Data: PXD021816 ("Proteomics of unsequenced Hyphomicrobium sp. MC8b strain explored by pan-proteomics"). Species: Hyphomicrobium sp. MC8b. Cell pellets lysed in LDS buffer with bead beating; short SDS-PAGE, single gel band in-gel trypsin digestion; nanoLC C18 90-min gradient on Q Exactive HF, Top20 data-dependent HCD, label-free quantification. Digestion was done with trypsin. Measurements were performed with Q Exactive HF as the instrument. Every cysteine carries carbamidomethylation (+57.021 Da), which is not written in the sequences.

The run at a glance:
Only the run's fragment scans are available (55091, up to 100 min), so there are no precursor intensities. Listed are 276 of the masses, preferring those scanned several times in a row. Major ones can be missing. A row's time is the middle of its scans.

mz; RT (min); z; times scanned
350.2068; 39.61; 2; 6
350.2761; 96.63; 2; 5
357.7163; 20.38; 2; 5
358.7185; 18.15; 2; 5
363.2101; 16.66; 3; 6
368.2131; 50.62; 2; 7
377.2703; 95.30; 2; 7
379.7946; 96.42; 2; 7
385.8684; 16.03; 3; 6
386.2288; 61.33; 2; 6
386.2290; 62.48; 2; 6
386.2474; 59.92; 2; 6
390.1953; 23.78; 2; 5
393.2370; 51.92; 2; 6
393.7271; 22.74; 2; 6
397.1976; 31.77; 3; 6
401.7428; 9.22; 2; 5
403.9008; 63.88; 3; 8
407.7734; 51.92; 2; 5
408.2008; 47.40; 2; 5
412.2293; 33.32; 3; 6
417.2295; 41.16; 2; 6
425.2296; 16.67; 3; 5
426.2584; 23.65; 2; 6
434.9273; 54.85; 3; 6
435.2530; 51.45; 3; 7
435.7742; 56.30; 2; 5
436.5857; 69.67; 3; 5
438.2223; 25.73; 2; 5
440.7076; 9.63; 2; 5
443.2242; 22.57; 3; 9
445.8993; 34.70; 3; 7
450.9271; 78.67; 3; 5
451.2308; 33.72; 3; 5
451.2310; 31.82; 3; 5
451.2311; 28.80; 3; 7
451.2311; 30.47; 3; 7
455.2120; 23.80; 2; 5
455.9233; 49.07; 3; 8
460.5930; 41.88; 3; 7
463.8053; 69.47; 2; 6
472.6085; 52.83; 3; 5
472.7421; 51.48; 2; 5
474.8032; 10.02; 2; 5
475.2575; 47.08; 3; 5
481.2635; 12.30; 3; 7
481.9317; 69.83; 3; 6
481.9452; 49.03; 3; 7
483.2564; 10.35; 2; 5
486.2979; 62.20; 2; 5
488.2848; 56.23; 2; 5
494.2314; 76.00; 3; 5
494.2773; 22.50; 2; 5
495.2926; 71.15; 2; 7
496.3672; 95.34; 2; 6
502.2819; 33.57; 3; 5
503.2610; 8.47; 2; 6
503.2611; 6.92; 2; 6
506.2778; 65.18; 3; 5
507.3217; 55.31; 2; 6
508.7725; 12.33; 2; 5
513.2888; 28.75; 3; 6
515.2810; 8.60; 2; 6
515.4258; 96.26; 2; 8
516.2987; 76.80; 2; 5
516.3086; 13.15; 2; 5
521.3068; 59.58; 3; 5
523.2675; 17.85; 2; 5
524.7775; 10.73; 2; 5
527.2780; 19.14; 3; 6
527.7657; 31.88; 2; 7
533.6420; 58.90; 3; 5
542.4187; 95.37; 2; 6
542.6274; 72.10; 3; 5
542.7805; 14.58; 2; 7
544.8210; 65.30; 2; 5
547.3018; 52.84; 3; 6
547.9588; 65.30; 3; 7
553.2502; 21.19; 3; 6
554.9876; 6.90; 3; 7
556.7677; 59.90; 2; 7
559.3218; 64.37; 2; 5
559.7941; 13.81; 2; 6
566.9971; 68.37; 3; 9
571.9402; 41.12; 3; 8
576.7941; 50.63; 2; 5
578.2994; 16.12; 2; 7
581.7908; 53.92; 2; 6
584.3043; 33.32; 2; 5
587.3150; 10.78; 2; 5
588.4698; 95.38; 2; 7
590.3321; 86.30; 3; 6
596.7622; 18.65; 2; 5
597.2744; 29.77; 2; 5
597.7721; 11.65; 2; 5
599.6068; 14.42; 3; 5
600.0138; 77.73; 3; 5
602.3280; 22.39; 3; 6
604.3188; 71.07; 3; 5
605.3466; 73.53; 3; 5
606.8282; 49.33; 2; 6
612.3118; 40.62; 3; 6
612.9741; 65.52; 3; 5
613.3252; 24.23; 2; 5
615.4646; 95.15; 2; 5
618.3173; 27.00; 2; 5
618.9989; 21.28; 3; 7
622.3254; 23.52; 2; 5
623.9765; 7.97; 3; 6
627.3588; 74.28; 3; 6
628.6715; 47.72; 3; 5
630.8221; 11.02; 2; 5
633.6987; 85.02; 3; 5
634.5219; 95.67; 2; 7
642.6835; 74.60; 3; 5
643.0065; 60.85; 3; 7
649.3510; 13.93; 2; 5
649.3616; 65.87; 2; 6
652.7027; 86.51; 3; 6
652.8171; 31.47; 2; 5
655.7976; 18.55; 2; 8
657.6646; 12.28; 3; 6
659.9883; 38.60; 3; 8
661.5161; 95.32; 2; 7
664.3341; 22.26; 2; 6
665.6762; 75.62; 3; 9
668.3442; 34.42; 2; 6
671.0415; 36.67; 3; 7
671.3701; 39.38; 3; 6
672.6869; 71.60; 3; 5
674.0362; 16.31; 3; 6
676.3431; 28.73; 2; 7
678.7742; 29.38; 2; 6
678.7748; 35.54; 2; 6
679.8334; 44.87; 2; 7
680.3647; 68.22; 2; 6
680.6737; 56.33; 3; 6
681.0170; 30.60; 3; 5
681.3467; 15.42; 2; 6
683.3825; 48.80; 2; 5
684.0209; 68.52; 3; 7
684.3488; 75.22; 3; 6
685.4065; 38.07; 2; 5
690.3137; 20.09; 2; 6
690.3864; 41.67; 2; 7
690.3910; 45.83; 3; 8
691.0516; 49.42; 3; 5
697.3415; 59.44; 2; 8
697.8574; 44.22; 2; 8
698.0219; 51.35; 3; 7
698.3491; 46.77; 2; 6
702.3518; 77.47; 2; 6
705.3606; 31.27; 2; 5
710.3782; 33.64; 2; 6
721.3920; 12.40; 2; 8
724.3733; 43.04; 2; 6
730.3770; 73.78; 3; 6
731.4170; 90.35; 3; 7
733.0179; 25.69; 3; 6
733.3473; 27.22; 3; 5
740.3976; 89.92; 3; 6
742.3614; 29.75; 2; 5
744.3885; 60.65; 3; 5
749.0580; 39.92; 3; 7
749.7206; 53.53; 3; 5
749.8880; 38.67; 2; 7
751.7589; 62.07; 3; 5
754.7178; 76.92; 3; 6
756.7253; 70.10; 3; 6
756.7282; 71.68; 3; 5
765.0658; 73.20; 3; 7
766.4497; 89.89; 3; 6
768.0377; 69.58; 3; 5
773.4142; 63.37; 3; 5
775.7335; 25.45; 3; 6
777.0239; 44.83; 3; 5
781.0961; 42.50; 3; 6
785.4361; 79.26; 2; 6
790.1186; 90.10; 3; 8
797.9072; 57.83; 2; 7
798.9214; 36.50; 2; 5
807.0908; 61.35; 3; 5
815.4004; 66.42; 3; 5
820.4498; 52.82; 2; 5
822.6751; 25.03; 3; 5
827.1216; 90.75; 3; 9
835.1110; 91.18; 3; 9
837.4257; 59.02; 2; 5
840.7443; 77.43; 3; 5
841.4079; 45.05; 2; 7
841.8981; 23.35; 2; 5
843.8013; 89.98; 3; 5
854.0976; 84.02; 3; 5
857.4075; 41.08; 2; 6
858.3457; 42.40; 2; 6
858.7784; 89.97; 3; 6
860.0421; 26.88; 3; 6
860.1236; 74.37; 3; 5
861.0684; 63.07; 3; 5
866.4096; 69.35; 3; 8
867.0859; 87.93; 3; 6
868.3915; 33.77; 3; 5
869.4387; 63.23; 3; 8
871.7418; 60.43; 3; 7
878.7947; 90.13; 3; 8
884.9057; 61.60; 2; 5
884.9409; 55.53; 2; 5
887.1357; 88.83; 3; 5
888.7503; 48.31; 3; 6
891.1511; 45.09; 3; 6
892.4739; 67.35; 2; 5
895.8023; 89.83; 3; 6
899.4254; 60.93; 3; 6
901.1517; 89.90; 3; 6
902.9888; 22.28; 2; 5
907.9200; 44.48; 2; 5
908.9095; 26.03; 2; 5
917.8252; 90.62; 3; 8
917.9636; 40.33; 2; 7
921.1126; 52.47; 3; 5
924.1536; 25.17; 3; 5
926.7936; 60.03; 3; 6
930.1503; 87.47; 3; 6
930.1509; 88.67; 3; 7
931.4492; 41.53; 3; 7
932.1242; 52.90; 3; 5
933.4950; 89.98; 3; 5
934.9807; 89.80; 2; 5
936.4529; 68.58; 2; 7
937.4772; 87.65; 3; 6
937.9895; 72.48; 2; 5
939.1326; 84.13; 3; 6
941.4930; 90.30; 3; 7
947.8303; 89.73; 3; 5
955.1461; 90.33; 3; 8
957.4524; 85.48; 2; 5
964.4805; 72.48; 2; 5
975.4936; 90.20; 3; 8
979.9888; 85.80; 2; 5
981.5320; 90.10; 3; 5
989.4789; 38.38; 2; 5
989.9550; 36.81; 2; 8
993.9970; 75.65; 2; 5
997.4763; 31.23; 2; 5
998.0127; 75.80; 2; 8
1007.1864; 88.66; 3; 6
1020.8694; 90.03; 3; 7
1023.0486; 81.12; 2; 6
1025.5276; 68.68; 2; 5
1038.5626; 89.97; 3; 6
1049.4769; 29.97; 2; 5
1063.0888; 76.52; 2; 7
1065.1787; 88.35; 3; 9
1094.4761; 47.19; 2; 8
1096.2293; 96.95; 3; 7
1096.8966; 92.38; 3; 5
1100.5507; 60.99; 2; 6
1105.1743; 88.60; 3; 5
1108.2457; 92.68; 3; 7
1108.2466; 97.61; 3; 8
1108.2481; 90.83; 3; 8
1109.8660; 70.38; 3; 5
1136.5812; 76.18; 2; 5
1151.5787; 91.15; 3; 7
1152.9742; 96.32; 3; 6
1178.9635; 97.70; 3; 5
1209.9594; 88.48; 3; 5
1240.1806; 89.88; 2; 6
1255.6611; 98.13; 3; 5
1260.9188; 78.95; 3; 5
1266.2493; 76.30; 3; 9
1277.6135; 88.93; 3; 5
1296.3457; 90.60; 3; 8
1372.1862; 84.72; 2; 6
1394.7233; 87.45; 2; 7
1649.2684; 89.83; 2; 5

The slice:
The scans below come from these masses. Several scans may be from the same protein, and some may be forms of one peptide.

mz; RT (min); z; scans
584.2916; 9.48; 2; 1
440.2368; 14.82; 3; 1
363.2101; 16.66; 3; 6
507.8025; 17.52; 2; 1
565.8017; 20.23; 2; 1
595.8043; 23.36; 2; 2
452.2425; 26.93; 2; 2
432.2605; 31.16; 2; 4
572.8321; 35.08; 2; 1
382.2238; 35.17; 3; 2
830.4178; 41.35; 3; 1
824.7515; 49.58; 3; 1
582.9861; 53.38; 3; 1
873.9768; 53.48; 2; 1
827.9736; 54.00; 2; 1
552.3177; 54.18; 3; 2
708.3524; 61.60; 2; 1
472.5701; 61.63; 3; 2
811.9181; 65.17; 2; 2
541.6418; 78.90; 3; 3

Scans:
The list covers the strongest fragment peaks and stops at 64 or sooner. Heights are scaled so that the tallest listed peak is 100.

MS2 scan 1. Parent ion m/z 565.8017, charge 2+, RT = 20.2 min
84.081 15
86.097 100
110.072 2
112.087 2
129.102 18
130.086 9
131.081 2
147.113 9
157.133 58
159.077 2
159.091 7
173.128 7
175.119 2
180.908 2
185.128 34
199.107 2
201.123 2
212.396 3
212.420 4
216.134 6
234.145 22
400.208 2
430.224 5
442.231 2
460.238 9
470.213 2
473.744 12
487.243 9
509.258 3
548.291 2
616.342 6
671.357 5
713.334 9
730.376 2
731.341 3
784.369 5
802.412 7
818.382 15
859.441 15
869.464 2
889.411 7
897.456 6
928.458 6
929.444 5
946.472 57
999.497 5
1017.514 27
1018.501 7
Fragment matches: none made
Best hit: unidentified

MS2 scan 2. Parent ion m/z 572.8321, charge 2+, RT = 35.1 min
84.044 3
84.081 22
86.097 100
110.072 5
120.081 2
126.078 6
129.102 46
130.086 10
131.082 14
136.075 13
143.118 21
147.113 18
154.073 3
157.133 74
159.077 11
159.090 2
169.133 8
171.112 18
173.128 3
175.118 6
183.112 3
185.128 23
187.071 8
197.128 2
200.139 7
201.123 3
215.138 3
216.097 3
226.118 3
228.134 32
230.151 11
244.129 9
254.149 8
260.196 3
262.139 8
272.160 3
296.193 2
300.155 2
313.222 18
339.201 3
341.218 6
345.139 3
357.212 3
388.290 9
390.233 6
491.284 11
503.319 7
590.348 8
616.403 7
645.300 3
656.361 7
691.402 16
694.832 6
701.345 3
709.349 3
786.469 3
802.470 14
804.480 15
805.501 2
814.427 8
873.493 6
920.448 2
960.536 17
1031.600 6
Fragment matches: 84.044 = immonium E-H2O; 84.081 = immonium K-NH3; 86.097 = immonium L/I; 129.102 = y1-H2O; 130.086 = y1-NH3; 131.082 = internal-SA-CO; 147.113 = y1; 157.133 = a2; 159.077 = internal-SA; 173.128 = internal-LS-CO; 183.112 = internal-LS-H2O; 185.128 = b2; 187.071 = internal-GE; 201.123 = internal-LS; 216.097 = internal-SAG; 244.129 = internal-DK; 254.149 = b3-H2O; 260.196 = y2; 272.160 = b3; 300.155 = internal-GEL; 345.139 = internal-SAGE; 357.212 = internal-LDK; 388.290 = y3; 503.319 = y4; 616.403 = y5; 802.470 = y7; 873.493 = y8; 960.536 = y9
Best hit: ALSAGELDKIK
How sure: confident
From: NADH dehydrogenase subunit E (SAMN04488557_2063, A0A1I7NGG6, Hyphomicrobium facile)

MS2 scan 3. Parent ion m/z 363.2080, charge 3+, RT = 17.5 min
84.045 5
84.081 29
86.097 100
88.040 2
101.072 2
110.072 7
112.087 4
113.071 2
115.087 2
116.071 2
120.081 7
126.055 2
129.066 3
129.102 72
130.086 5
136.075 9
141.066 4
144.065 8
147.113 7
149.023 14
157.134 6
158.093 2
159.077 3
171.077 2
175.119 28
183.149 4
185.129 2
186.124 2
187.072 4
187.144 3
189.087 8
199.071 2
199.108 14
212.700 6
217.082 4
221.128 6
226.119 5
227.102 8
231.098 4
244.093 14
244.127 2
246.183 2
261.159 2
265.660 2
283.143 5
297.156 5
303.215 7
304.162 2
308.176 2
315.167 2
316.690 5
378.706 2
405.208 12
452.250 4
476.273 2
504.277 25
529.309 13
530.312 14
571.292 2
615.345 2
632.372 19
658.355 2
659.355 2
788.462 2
Fragment matches: 84.045 = immonium E-H2O; 84.081 = immonium K-NH3; 86.097 = immonium L/I; 88.040 = immonium D; 112.087 = immonium R-NH3; 157.134 = a2; 158.093 = y1-NH3; 175.119 = y1; 185.129 = b2; 244.093 = internal-ADG; 244.127 = y4-NH3^2; 304.162 = y2; 308.176 = y5-NH3^2; 316.690 = y5^2; 405.208 = y3; 452.250 = y8^2; 504.277 = y4; 615.345 = y5-NH3; 632.372 = y5; 788.462 = y7
Best hit: IADGVKVTER
How sure: confident
From: a variant or close relative of Elongation factor P (efp, A0A1I7NWB9, Hyphomicrobium facile)

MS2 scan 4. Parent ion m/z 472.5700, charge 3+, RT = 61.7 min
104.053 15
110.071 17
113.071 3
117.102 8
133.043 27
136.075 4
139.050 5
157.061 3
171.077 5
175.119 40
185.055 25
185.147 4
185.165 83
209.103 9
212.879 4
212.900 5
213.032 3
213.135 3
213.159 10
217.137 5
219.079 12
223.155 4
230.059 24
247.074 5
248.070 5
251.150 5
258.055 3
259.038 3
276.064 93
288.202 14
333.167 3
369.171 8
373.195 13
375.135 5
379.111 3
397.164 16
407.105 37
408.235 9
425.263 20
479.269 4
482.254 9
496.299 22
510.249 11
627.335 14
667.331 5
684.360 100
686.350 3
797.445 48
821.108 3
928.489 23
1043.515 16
Fragment matches: 104.053 = immonium M; 110.071 = immonium H; 133.043 = immonium C(cam); 175.119 = y1; 185.165 = a2; 209.103 = internal-AH; 213.135 = y3^2; 213.159 = b2; 219.079 = internal-DM-CO; 223.155 = internal-HI-CO; 247.074 = internal-DM; 248.070 = internal-CD-CO; 251.150 = internal-HI; 276.064 = internal-CD; 288.202 = y2; 373.195 = b3; 375.135 = internal-VCD; 397.164 = internal-GMAH; 407.105 = internal-CDM; 408.235 = y3-NH3; 425.263 = y3; 479.269 = y4-NH3; 496.299 = y4; 627.335 = y5; 667.331 = y6-NH3; 684.360 = y6; 797.445 = y7; 928.489 = y8; 1043.515 = y9
Best hit: LVCDMLGMAHIR
How sure: confident
From: NADH dehydrogenase subunit E (SAMN04488557_2063, A0A1I7NGG6, Hyphomicrobium facile)

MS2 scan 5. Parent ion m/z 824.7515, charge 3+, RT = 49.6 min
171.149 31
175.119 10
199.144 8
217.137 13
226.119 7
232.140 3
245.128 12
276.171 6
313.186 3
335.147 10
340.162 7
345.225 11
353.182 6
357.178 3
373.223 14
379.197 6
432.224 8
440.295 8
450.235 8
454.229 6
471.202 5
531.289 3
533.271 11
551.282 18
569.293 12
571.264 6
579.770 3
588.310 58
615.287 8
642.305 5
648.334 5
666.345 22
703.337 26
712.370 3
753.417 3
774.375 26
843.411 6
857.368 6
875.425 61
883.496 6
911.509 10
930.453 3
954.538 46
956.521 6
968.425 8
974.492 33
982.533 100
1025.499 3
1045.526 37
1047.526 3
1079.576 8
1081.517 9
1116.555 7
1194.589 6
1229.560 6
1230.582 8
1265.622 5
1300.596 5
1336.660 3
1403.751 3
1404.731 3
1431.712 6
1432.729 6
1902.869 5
Fragment matches: 171.149 = a2; 175.119 = y1; 199.144 = b2; 232.140 = y2; 340.162 = internal-PQN; 345.225 = y3; 357.178 = internal-GGEI; 373.223 = internal-PFK; 471.202 = internal-PQNM; 531.289 = y5; 588.310 = y6; 703.337 = y7; 774.375 = y8; 875.425 = y9; 974.492 = y10; 1045.526 = y11; 1116.555 = y12
Best hit: VVPFKPQNMSNNAAVTADGGEIGR
How sure: confident
From: Cobyric acid synthase (cobQ, A0A1I7MVW1, Hyphomicrobium facile)

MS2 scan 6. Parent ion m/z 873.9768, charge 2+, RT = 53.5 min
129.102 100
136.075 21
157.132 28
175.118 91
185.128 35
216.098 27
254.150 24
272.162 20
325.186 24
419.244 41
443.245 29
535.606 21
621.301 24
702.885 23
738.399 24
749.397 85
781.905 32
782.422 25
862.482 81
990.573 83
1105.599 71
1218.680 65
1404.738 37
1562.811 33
Relative to scan 2, the neutral mass is about 602.29 Da heavier. Recurring here: scan 2's b2 and b3. Shifted by that mass: scan 2's y1 to 749.397 (y6 here), y2 to 862.482 (y7 here), y3 to 990.573 (y8 here), y4 to 1105.599 (y9 here), y5 to 1218.680 (y10 here).
Fragment matches: 157.132 = a2; 175.118 = y1; 185.128 = b2; 216.098 = internal-SAG; 254.150 = b3-H2O; 272.162 = b3; 325.186 = b4-H2O; 443.245 = b9^2; 621.301 = y5; 702.885 = y12^2; 738.399 = y13^2; 749.397 = y6; 781.905 = y14^2; 862.482 = y7; 990.573 = y8; 1105.599 = y9; 1218.680 = y10; 1404.738 = y12; 1562.811 = y14
Best hit: ALSAGELDKIKADM(+15.99)IR
How sure: confident
From: NADH dehydrogenase subunit E (SAMN04488557_2063, A0A1I7NGG6, Hyphomicrobium facile)

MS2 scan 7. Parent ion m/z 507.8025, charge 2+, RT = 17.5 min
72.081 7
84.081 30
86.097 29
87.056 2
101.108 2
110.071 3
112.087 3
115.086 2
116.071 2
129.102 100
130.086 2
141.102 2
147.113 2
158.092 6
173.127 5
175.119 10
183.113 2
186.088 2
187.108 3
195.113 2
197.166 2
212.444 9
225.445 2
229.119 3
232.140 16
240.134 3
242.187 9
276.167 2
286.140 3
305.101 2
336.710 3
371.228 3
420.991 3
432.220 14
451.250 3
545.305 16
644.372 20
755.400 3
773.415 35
Fragment matches: 72.081 = immonium V; 84.081 = immonium K-NH3; 86.097 = immonium L/I; 101.108 = immonium K; 112.087 = immonium R-NH3; 158.092 = y1-NH3; 175.119 = y1; 229.119 = internal-EV; 232.140 = y2; 242.187 = b2; 371.228 = b3; 432.220 = y4; 545.305 = y5; 644.372 = y6; 755.400 = y7-H2O; 773.415 = y7
Best hit: LKEVIAEGR
How sure: confident
From: Amidase (HYPDE_23968, N0AZD3, Hyphomicrobium denitrificans)

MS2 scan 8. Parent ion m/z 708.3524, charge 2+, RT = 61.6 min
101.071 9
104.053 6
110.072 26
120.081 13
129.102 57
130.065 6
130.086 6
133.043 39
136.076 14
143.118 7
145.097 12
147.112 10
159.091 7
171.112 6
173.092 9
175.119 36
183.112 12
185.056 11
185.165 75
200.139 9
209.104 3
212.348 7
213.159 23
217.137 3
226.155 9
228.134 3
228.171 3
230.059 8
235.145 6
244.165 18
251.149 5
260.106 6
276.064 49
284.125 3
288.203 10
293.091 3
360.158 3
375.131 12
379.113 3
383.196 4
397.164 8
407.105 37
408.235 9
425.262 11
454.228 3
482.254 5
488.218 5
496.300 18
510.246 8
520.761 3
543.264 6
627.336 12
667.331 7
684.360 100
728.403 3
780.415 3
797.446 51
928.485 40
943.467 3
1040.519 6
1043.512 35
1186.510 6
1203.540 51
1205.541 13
Same neutral mass as scan 4, in a different charge state and at about the same time. Recurring here: scan 4's y2, y3, y4, y5, y6, y7, y8 and y9.
Fragment matches: 104.053 = immonium M; 110.072 = immonium H; 133.043 = immonium C(cam); 143.118 = internal-LG-CO; 171.112 = internal-LG; 175.119 = y1; 185.165 = a2; 209.104 = internal-AH; 213.159 = b2; 251.149 = internal-HI; 260.106 = internal-VC; 276.064 = internal-CD; 288.203 = y2; 360.158 = internal-DML; 375.131 = internal-VCD; 397.164 = internal-GMAH; 407.105 = internal-CDM; 408.235 = y3-NH3; 425.262 = y3; 488.218 = b4; 496.300 = y4; 627.336 = y5; 667.331 = y6-NH3; 684.360 = y6; 780.415 = y7-NH3; 797.446 = y7; 928.485 = y8; 1043.512 = y9; 1186.510 = y10-NH3; 1203.540 = y10
Best hit: LVCDMLGMAHIR
How sure: confident
From: NADH dehydrogenase subunit E (SAMN04488557_2063, A0A1I7NGG6, Hyphomicrobium facile)

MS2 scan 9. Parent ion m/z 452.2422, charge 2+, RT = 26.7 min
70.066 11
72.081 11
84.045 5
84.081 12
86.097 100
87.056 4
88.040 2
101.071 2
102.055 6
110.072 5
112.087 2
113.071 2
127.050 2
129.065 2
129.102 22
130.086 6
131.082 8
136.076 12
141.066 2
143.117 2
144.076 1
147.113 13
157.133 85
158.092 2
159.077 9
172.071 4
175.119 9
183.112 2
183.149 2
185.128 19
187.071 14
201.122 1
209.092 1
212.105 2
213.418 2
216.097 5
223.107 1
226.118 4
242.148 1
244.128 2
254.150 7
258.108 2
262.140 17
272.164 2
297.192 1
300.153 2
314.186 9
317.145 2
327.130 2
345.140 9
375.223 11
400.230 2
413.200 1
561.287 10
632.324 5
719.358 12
Against scan 2, the neutral mass is about 241.18 Da lighter. Shared peaks include that scan's b2, b3 and y1. Shifted by that mass: scan 2's y4 to 262.140 (y2 here), y5 to 375.223 (y3 here), y7 to 561.287 (y5 here), y8 to 632.324 (y6 here), y9 to 719.358 (y7 here).
Fragment matches: 84.045 = immonium E-H2O; 84.081 = immonium K-NH3; 86.097 = immonium L/I; 88.040 = immonium D; 101.071 = internal-AG-CO; 102.055 = immonium E; 129.065 = internal-AG; 129.102 = y1-H2O; 130.086 = y1-NH3; 131.082 = internal-SA-CO; 141.066 = internal-SA-H2O; 147.113 = y1; 157.133 = a2; 159.077 = internal-SA; 183.112 = internal-LS-H2O; 185.128 = b2; 187.071 = internal-GE; 201.122 = internal-LS; 216.097 = internal-SAG; 244.128 = y2-H2O; 254.150 = b3-H2O; 258.108 = internal-AGE; 262.140 = y2; 272.164 = b3; 300.153 = internal-GEL; 345.140 = internal-SAGE; 375.223 = y3; 561.287 = y5; 632.324 = y6; 719.358 = y7
Best hit: ALSAGELDK
How sure: confident
From: NADH dehydrogenase subunit E (SAMN04488557_2063, A0A1I7NGG6, Hyphomicrobium facile)

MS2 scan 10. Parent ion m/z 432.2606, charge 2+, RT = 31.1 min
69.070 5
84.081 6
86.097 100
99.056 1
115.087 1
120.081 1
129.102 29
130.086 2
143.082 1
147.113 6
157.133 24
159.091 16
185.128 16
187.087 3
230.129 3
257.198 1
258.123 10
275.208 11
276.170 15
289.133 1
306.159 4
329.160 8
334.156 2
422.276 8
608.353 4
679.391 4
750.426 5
Fragment matches: 84.081 = immonium K-NH3; 86.097 = immonium L/I; 115.087 = internal-AA-CO; 120.081 = immonium F; 129.102 = y1-H2O; 130.086 = y1-NH3; 143.082 = internal-AA; 147.113 = y1; 157.133 = a2; 159.091 = immonium W; 185.128 = b2; 230.129 = internal-AW-CO; 257.198 = y2-H2O; 258.123 = internal-AW; 275.208 = y2; 276.170 = internal-FK; 306.159 = internal-WF-CO; 329.160 = internal-AAW; 334.156 = internal-WF; 422.276 = y3; 608.353 = y4; 679.391 = y5; 750.426 = y6
Best hit: IAAWFKK
How sure: confident

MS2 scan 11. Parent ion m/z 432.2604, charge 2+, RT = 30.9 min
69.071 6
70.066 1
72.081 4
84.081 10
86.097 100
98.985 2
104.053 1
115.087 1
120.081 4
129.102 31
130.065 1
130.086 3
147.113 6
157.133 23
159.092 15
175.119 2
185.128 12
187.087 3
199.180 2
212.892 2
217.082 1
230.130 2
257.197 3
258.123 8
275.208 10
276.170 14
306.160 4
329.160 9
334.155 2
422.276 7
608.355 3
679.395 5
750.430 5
Same precursor as scan 10 and at about the same time. The peaks in common include that scan's b2, y1, y2, y3, y4, y5 and y6.
Fragment matches: 84.081 = immonium K-NH3; 86.097 = immonium L/I; 120.081 = immonium F; 129.102 = y1-H2O; 130.086 = y1-NH3; 147.113 = y1; 157.133 = a2; 159.092 = immonium W; 185.128 = b2; 230.130 = internal-AW-CO; 257.197 = y2-H2O; 258.123 = internal-AW; 275.208 = y2; 276.170 = internal-FK; 306.160 = internal-WF-CO; 329.160 = internal-AAW; 334.155 = internal-WF; 422.276 = y3; 608.355 = y4; 679.395 = y5; 750.430 = y6
Best hit: IAAWFKK
How sure: confident

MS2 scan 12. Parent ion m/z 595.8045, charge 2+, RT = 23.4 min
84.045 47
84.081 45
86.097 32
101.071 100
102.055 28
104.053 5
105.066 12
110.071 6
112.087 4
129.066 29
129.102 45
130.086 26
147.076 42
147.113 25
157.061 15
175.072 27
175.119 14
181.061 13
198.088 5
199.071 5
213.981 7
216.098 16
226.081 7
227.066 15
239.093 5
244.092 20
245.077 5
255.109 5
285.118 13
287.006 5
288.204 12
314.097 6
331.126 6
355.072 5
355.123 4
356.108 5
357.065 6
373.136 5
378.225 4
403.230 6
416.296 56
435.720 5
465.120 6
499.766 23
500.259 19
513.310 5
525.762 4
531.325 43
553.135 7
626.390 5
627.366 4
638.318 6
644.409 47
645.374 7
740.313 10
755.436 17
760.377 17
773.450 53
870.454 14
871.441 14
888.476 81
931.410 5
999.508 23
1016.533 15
Fragment matches: 84.045 = immonium E-H2O; 84.081 = immonium K-NH3; 86.097 = immonium L/I; 101.071 = immonium Q; 102.055 = immonium E; 112.087 = immonium R-NH3; 129.102 = y1-H2O; 130.086 = y1-NH3; 147.076 = a2; 147.113 = y1; 157.061 = b2-H2O; 175.072 = b2; 198.088 = internal-SQ-H2O; 216.098 = internal-SQ; 227.066 = internal-DE-H2O; 244.092 = internal-QD; 245.077 = internal-DE; 285.118 = b3-H2O; 331.126 = internal-SQD; 355.123 = internal-QDE-H2O; 373.136 = internal-QDE; 378.225 = y6-H2O^2; 416.296 = y3; 499.766 = y8-H2O^2; 500.259 = y8-NH3^2; 513.310 = y4-H2O; 531.325 = y4; 644.409 = y5; 755.436 = y6-H2O; 773.450 = y6; 888.476 = y7; 931.410 = b8; 999.508 = y8-NH3; 1016.533 = y8
Best hit: SSQDEIDRLK
How sure: confident
From: Colicin import membrane protein (SAMN04488557_4039, A0A1I7NWH4, Hyphomicrobium facile)

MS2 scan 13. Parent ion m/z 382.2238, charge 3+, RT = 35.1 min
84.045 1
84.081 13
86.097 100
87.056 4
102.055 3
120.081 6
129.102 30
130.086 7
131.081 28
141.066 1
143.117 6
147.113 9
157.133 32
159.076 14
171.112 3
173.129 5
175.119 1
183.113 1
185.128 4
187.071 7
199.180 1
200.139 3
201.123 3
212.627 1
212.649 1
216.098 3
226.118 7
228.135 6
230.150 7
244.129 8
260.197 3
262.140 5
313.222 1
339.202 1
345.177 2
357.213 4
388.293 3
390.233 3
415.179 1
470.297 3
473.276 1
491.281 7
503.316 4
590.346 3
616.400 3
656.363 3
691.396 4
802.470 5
Same neutral mass as scan 2, in a different charge state and at about the same time. Shared peaks include that scan's b2, y1, y2, y3, y4, y5 and y7.
Fragment matches: 84.045 = immonium E-H2O; 84.081 = immonium K-NH3; 86.097 = immonium L/I; 102.055 = immonium E; 129.102 = y1-H2O; 130.086 = y1-NH3; 131.081 = internal-SA-CO; 141.066 = internal-SA-H2O; 147.113 = y1; 157.133 = a2; 159.076 = internal-SA; 173.129 = internal-LS-CO; 183.113 = internal-LS-H2O; 185.128 = b2; 187.071 = internal-GE; 201.123 = internal-LS; 216.098 = internal-SAG; 244.129 = internal-DK; 260.197 = y2; 357.213 = internal-LDK; 388.293 = y3; 415.179 = internal-GELD; 470.297 = internal-LDKI; 503.316 = y4; 616.400 = y5; 802.470 = y7
Best hit: ALSAGELDKIK
How sure: confident
From: NADH dehydrogenase subunit E (SAMN04488557_2063, A0A1I7NGG6, Hyphomicrobium facile)

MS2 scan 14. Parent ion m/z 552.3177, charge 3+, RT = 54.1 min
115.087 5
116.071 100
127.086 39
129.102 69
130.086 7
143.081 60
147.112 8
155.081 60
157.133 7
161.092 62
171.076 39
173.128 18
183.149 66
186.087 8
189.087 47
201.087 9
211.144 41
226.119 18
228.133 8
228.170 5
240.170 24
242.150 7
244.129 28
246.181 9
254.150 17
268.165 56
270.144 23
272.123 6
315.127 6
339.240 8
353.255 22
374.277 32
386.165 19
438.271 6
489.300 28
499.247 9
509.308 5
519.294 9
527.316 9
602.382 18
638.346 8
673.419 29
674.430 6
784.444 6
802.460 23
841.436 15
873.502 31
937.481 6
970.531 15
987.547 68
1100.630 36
Fragment matches: 129.102 = y1-H2O; 130.086 = y1-NH3; 147.112 = y1; 161.092 = a2; 171.076 = b2-H2O; 189.087 = b2; 228.170 = y2-H2O; 246.181 = y2; 254.150 = internal-VGP; 268.165 = internal-GPL; 270.144 = b3-H2O; 374.277 = y3; 438.271 = internal-PLIN; 509.308 = internal-PLINA; 802.460 = y7; 873.502 = y8; 987.547 = y9; 1100.630 = y10
Best hit: STVGPLINADAIT(+27.99)KVK
How sure: probable

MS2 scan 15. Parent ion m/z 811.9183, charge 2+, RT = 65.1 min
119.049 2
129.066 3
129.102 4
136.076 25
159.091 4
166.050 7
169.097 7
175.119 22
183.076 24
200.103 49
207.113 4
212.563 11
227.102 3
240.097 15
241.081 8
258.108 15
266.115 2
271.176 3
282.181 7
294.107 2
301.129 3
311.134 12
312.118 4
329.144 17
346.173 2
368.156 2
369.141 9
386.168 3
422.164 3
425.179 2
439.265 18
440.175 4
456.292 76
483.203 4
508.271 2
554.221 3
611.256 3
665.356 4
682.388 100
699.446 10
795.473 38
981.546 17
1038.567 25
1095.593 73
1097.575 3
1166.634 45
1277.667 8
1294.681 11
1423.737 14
Fragment matches: 129.066 = internal-AG; 159.091 = immonium W; 169.097 = internal-PA; 175.119 = y1; 183.076 = b2-NH3; 200.103 = b2; 227.102 = internal-PE; 240.097 = internal-QE-H2O; 258.108 = internal-QE; 271.176 = y2-NH3; 282.181 = internal-PAI; 301.129 = internal-GGW; 311.134 = b3-H2O; 312.118 = b3-NH3; 329.144 = b3; 368.156 = internal-QEQ-H2O; 386.168 = internal-QEQ; 439.265 = y4-NH3; 440.175 = b4-NH3; 456.292 = y4; 665.356 = y6-NH3; 682.388 = y6; 795.473 = y7; 981.546 = y8; 1038.567 = y9; 1095.593 = y10; 1166.634 = y11; 1277.667 = y12-NH3; 1294.681 = y12; 1423.737 = y13
Best hit: AQEQAGGWLPEPAIR
How sure: confident
From: NADH dehydrogenase subunit E (SAMN04488557_2063, A0A1I7NGG6, Hyphomicrobium facile)

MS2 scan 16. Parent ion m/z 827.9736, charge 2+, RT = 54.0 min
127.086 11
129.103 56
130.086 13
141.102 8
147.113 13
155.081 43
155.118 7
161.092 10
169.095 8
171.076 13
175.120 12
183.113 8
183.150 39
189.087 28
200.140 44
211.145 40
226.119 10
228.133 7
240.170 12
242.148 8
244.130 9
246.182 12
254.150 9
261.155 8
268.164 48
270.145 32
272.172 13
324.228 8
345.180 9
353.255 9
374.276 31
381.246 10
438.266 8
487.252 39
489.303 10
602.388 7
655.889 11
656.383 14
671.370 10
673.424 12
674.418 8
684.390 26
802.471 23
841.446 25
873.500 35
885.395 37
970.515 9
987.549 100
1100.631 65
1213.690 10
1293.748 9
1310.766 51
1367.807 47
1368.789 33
The same neutral mass as scan 14, in a different charge state and at about the same time. Shared peaks include scan 14's b2, y1, y2, y3, y7, y8, y9 and y10.
Fragment matches: 127.086 = internal-GP-CO; 129.103 = y1-H2O; 130.086 = y1-NH3; 147.113 = y1; 155.081 = internal-GP; 161.092 = a2; 171.076 = b2-H2O; 183.150 = internal-PL-CO; 189.087 = b2; 200.140 = internal-IN-CO; 211.145 = internal-PL; 228.133 = internal-IN; 246.182 = y2; 254.150 = internal-VGP; 268.164 = internal-GPL; 270.145 = b3-H2O; 324.228 = internal-PLI; 345.180 = b4; 374.276 = y3; 655.889 = y12^2; 684.390 = y13^2; 802.471 = y7; 873.500 = y8; 970.515 = y9-NH3; 987.549 = y9; 1100.631 = y10; 1293.748 = y12-NH3; 1310.766 = y12; 1367.807 = y13
Best hit: STVGPLINADAIT(+27.99)KVK
How sure: probable

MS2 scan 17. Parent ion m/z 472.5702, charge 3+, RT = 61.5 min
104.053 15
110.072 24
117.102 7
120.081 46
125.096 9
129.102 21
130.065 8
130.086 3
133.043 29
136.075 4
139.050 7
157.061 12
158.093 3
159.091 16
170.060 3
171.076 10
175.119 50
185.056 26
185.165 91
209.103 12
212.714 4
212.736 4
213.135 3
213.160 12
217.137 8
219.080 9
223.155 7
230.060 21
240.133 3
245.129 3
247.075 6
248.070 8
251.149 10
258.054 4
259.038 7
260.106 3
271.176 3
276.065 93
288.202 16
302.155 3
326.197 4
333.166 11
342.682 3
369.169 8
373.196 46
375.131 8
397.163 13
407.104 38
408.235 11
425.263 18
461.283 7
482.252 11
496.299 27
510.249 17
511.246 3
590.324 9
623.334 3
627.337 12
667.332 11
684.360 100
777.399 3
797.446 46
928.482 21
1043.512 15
Same precursor as scan 4 and at about the same time. Recurring here: scan 4's y3, y3^2, y4, y5, y6, y7, y8 and y9.
Fragment matches: 104.053 = immonium M; 110.072 = immonium H; 133.043 = immonium C(cam); 158.093 = y1-NH3; 175.119 = y1; 185.165 = a2; 209.103 = internal-AH; 213.135 = y3^2; 213.160 = b2; 219.080 = internal-DM-CO; 223.155 = internal-HI-CO; 247.075 = internal-DM; 248.070 = internal-CD-CO; 251.149 = internal-HI; 260.106 = internal-VC; 271.176 = y2-NH3; 276.065 = internal-CD; 288.202 = y2; 302.155 = internal-MLG; 342.682 = y6^2; 373.196 = b3; 375.131 = internal-VCD; 397.163 = internal-GMAH; 407.104 = internal-CDM; 408.235 = y3-NH3; 425.263 = y3; 496.299 = y4; 627.337 = y5; 667.332 = y6-NH3; 684.360 = y6; 797.446 = y7; 928.482 = y8; 1043.512 = y9
Best hit: LVCDMLGMAHIR
How sure: confident
From: NADH dehydrogenase subunit E (SAMN04488557_2063, A0A1I7NGG6, Hyphomicrobium facile)

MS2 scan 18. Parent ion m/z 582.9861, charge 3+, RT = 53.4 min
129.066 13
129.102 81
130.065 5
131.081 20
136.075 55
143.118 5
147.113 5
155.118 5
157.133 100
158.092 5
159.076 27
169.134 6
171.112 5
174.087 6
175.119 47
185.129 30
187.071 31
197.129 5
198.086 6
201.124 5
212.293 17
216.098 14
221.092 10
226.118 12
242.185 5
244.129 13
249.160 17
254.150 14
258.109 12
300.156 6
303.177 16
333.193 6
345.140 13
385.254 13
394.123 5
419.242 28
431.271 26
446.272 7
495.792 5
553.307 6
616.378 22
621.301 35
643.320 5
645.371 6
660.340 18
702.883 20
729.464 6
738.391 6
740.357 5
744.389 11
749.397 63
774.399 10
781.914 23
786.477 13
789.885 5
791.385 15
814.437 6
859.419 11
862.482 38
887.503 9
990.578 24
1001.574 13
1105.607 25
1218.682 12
Same neutral mass as scan 6, in a different charge state and at about the same time. The peaks in common include that scan's y6, y7, y8, y9, y10, y12^2, y13^2 and y14^2.
Fragment matches: 129.066 = internal-AG; 131.081 = internal-SA-CO; 157.133 = a2; 158.092 = y1-NH3; 159.076 = internal-SA; 175.119 = y1; 185.129 = b2; 187.071 = internal-GE; 198.086 = internal-SAG-H2O; 201.124 = internal-LS; 216.098 = internal-SAG; 242.185 = internal-KI; 244.129 = internal-DK; 254.150 = b3-H2O; 258.109 = internal-AGE; 300.156 = internal-GEL; 345.140 = internal-SAGE; 495.792 = y8^2; 553.307 = y9^2; 621.301 = y5; 702.883 = y12^2; 738.391 = y13^2; 749.397 = y6; 781.914 = y14^2; 862.482 = y7; 990.578 = y8; 1105.607 = y9; 1218.682 = y10
Best hit: ALSAGELDKIKADM(+15.99)IR
How sure: confident
From: NADH dehydrogenase subunit E (SAMN04488557_2063, A0A1I7NGG6, Hyphomicrobium facile)

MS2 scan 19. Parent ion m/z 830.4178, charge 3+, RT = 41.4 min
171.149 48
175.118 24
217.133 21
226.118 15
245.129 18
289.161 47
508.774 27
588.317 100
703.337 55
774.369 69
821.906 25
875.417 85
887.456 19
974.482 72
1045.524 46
Fragment matches: 171.149 = a2; 175.118 = y1; 217.133 = internal-PF-CO; 226.118 = internal-PQ; 245.129 = internal-PF; 588.317 = y6; 703.337 = y7; 774.369 = y8; 875.417 = y9; 974.482 = y10; 1045.524 = y11
Best hit: VVPFKPQNM(+15.99)SNNAAVTADGGEIGR as its M+1 isotope
How sure: likely
Other possibilities: VVP(+15.99)FKPQNMSNNAAVTADGGEIGR as its M+1 isotope (unlikely); VVPFKP(+15.99)QNMSNNAAVTADGGEIGR as its M+1 isotope (unlikely)
From: Cobyric acid synthase (cobQ, A0A1I7MVW1, Hyphomicrobium facile)

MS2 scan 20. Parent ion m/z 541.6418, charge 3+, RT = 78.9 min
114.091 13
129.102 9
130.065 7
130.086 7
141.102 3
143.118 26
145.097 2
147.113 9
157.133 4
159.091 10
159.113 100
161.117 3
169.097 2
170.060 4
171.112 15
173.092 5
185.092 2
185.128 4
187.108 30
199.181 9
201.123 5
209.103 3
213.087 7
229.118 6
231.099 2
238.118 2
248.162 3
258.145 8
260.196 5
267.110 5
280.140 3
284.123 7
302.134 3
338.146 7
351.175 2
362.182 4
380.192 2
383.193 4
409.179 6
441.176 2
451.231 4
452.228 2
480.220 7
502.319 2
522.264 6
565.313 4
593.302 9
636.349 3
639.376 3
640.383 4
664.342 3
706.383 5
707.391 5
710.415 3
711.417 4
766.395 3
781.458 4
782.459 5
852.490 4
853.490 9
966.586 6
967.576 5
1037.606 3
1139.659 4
Fragment matches: 129.102 = y1-H2O; 130.086 = y1-NH3; 147.113 = y1; 157.133 = a2; 185.128 = b2; 260.196 = y2; 502.319 = y4; 639.376 = y5; 710.415 = y6; 781.458 = y7; 967.576 = y9; 1139.659 = y11
Best hit: AIAVETAVSAAHELLK
How sure: probable
From: ATP synthase subunit b (atpF, N0BGJ9, Hyphomicrobium denitrificans)

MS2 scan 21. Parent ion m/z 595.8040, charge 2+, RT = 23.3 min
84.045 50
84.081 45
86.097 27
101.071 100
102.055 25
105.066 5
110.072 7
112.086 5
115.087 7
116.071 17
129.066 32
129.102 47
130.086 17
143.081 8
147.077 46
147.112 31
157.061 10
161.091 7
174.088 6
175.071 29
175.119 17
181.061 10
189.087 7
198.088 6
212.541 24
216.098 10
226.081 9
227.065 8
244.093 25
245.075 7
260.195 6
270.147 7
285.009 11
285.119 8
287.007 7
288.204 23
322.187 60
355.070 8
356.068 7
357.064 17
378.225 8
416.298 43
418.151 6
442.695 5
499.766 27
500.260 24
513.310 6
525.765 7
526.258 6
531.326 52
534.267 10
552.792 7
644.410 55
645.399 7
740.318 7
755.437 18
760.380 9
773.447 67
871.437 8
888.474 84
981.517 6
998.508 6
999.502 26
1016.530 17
Same precursor as scan 12 and at about the same time. The peaks in common include scan 12's b2, y1, y3, y4, y5, y6, y7 and y8.
Fragment matches: 84.045 = immonium E-H2O; 84.081 = immonium K-NH3; 86.097 = immonium L/I; 101.071 = immonium Q; 102.055 = immonium E; 112.086 = immonium R-NH3; 129.102 = y1-H2O; 130.086 = y1-NH3; 147.077 = a2; 147.112 = y1; 157.061 = b2-H2O; 175.071 = b2; 198.088 = internal-SQ-H2O; 216.098 = internal-SQ; 227.065 = internal-DE-H2O; 244.093 = internal-QD; 245.075 = internal-DE; 260.195 = y2; 285.119 = b3-H2O; 378.225 = y6-H2O^2; 416.298 = y3; 418.151 = b4; 499.766 = y8-H2O^2; 500.260 = y8-NH3^2; 513.310 = y4-H2O; 531.326 = y4; 644.410 = y5; 755.437 = y6-H2O; 773.447 = y6; 871.437 = y7-NH3; 888.474 = y7; 998.508 = y8-H2O; 999.502 = y8-NH3; 1016.530 = y8
Best hit: SSQDEIDRLK
How sure: confident
From: Colicin import membrane protein (SAMN04488557_4039, A0A1I7NWH4, Hyphomicrobium facile)

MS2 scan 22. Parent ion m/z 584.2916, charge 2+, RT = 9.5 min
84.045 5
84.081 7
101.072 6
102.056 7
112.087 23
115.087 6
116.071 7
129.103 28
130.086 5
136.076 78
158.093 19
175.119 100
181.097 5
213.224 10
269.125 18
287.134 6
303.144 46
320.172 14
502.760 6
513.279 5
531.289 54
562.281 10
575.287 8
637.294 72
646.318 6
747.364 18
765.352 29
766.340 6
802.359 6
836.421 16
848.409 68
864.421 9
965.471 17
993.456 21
Fragment matches: 84.045 = immonium E-H2O; 101.072 = immonium Q; 102.056 = immonium E; 112.087 = immonium R-NH3; 136.076 = immonium Y; 158.093 = y1-NH3; 175.119 = y1; 287.134 = y2-NH3; 303.144 = b2-NH3; 320.172 = b2; 502.760 = y8^2; 513.279 = y4-H2O; 531.289 = y4; 575.287 = precursor-H2O^2; 637.294 = b5; 646.318 = y5; 747.364 = y6; 765.352 = b6; 836.421 = a7; 848.409 = y7; 864.421 = b7; 965.471 = a8; 993.456 = b8
Best hit: YRTTDQVER
How sure: confident
From: Elongation factor P (efp, A0A1I7NWB9, Hyphomicrobium facile)

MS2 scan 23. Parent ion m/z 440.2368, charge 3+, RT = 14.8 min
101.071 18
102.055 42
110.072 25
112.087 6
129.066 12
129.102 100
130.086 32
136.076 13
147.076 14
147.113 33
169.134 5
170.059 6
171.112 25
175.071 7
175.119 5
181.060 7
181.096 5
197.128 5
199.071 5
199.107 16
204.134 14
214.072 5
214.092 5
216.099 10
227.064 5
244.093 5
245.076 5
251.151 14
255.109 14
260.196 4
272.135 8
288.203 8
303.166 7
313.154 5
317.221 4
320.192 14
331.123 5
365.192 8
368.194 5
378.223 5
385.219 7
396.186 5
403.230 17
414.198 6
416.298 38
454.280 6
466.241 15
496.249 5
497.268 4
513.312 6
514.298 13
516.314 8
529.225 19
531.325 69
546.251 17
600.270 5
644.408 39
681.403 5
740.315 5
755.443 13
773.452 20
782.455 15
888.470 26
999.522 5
Against scan 12, this peptide measures about 128.09 Da heavier. Recurring here: that scan's y1, y3, y4, y5, y6 and y7. Shifted by that mass: that scan's b2 to 303.166 (b3 here).
Fragment matches: 101.071 = immonium Q; 102.055 = immonium E; 112.087 = immonium R-NH3; 129.102 = y1-H2O; 130.086 = y1-NH3; 147.076 = internal-SS-CO; 147.113 = y1; 175.071 = internal-SS; 199.107 = b2-NH3; 216.099 = internal-SQ; 227.064 = internal-DE-H2O; 244.093 = internal-QD; 245.076 = internal-DE; 260.196 = y2; 272.135 = internal-DR; 303.166 = b3; 331.123 = internal-SQD; 378.223 = y6-H2O^2; 385.219 = internal-IDR; 414.198 = b4-NH3; 416.298 = y3; 513.312 = y4-H2O; 514.298 = y4-NH3; 529.225 = b5-NH3; 531.325 = y4; 546.251 = b5; 644.408 = y5; 755.443 = y6-H2O; 773.452 = y6; 888.470 = y7
Best hit: KSSQDEIDRLK
How sure: confident
From: Colicin import membrane protein (SAMN04488557_4039, A0A1I7NWH4, Hyphomicrobium facile)

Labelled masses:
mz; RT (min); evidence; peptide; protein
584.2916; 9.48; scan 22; YRTTDQVER; efp
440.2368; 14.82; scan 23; KSSQDEIDRLK; Colicin import membrane protein (A0A1I7NWH4)
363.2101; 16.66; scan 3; IADGVKVTER; a variant or close relative of efp
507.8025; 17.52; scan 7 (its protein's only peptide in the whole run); LKEVIAEGR; Amidase (N0AZD3) (rests on one peptide)
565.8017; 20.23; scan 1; unknown; -
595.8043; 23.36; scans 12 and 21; SSQDEIDRLK; Colicin import membrane protein (A0A1I7NWH4)
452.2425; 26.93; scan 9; ALSAGELDK; NADH dehydrogenase subunit E (A0A1I7NGG6)
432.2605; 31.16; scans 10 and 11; IAAWFKK; -
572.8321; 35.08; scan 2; ALSAGELDKIK; NADH dehydrogenase subunit E (A0A1I7NGG6)
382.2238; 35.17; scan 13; ALSAGELDKIK; NADH dehydrogenase subunit E (A0A1I7NGG6)
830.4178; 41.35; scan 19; VVPFKPQNM(+15.99)SNNAAVTADGGEIGR as its M+1 isotope (site uncertain); cobQ
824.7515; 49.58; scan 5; VVPFKPQNMSNNAAVTADGGEIGR; cobQ
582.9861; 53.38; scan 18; ALSAGELDKIKADM(+15.99)IR; NADH dehydrogenase subunit E (A0A1I7NGG6)
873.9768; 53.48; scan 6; ALSAGELDKIKADM(+15.99)IR; NADH dehydrogenase subunit E (A0A1I7NGG6)
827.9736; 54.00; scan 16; STVGPLINADAIT(+27.99)KVK; -
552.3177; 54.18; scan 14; STVGPLINADAIT(+27.99)KVK; -
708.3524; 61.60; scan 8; LVCDMLGMAHIR; NADH dehydrogenase subunit E (A0A1I7NGG6)
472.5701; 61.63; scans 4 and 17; LVCDMLGMAHIR; NADH dehydrogenase subunit E (A0A1I7NGG6)
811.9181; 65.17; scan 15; AQEQAGGWLPEPAIR; NADH dehydrogenase subunit E (A0A1I7NGG6)
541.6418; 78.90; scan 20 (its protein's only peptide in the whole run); AIAVETAVSAAHELLK; atpF (rests on one peptide)

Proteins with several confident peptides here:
- Scans 2, 4, 6, 8, 9, 13, 15, 17 and 18: 5 peptides of NADH dehydrogenase subunit E (SAMN04488557_2063, A0A1I7NGG6, Hyphomicrobium facile). These scans cover residues 47-73 and 269-284 of its 388 residues.
- Scans 3 and 22: 2 peptides of Elongation factor P (efp, A0A1I7NWB9, Hyphomicrobium facile) or of its close relatives.
- Scans 12, 21 and 23: 2 peptides of Colicin import membrane protein (SAMN04488557_4039, A0A1I7NWH4, Hyphomicrobium facile). These scans cover residues 70-80 of its 211 residues.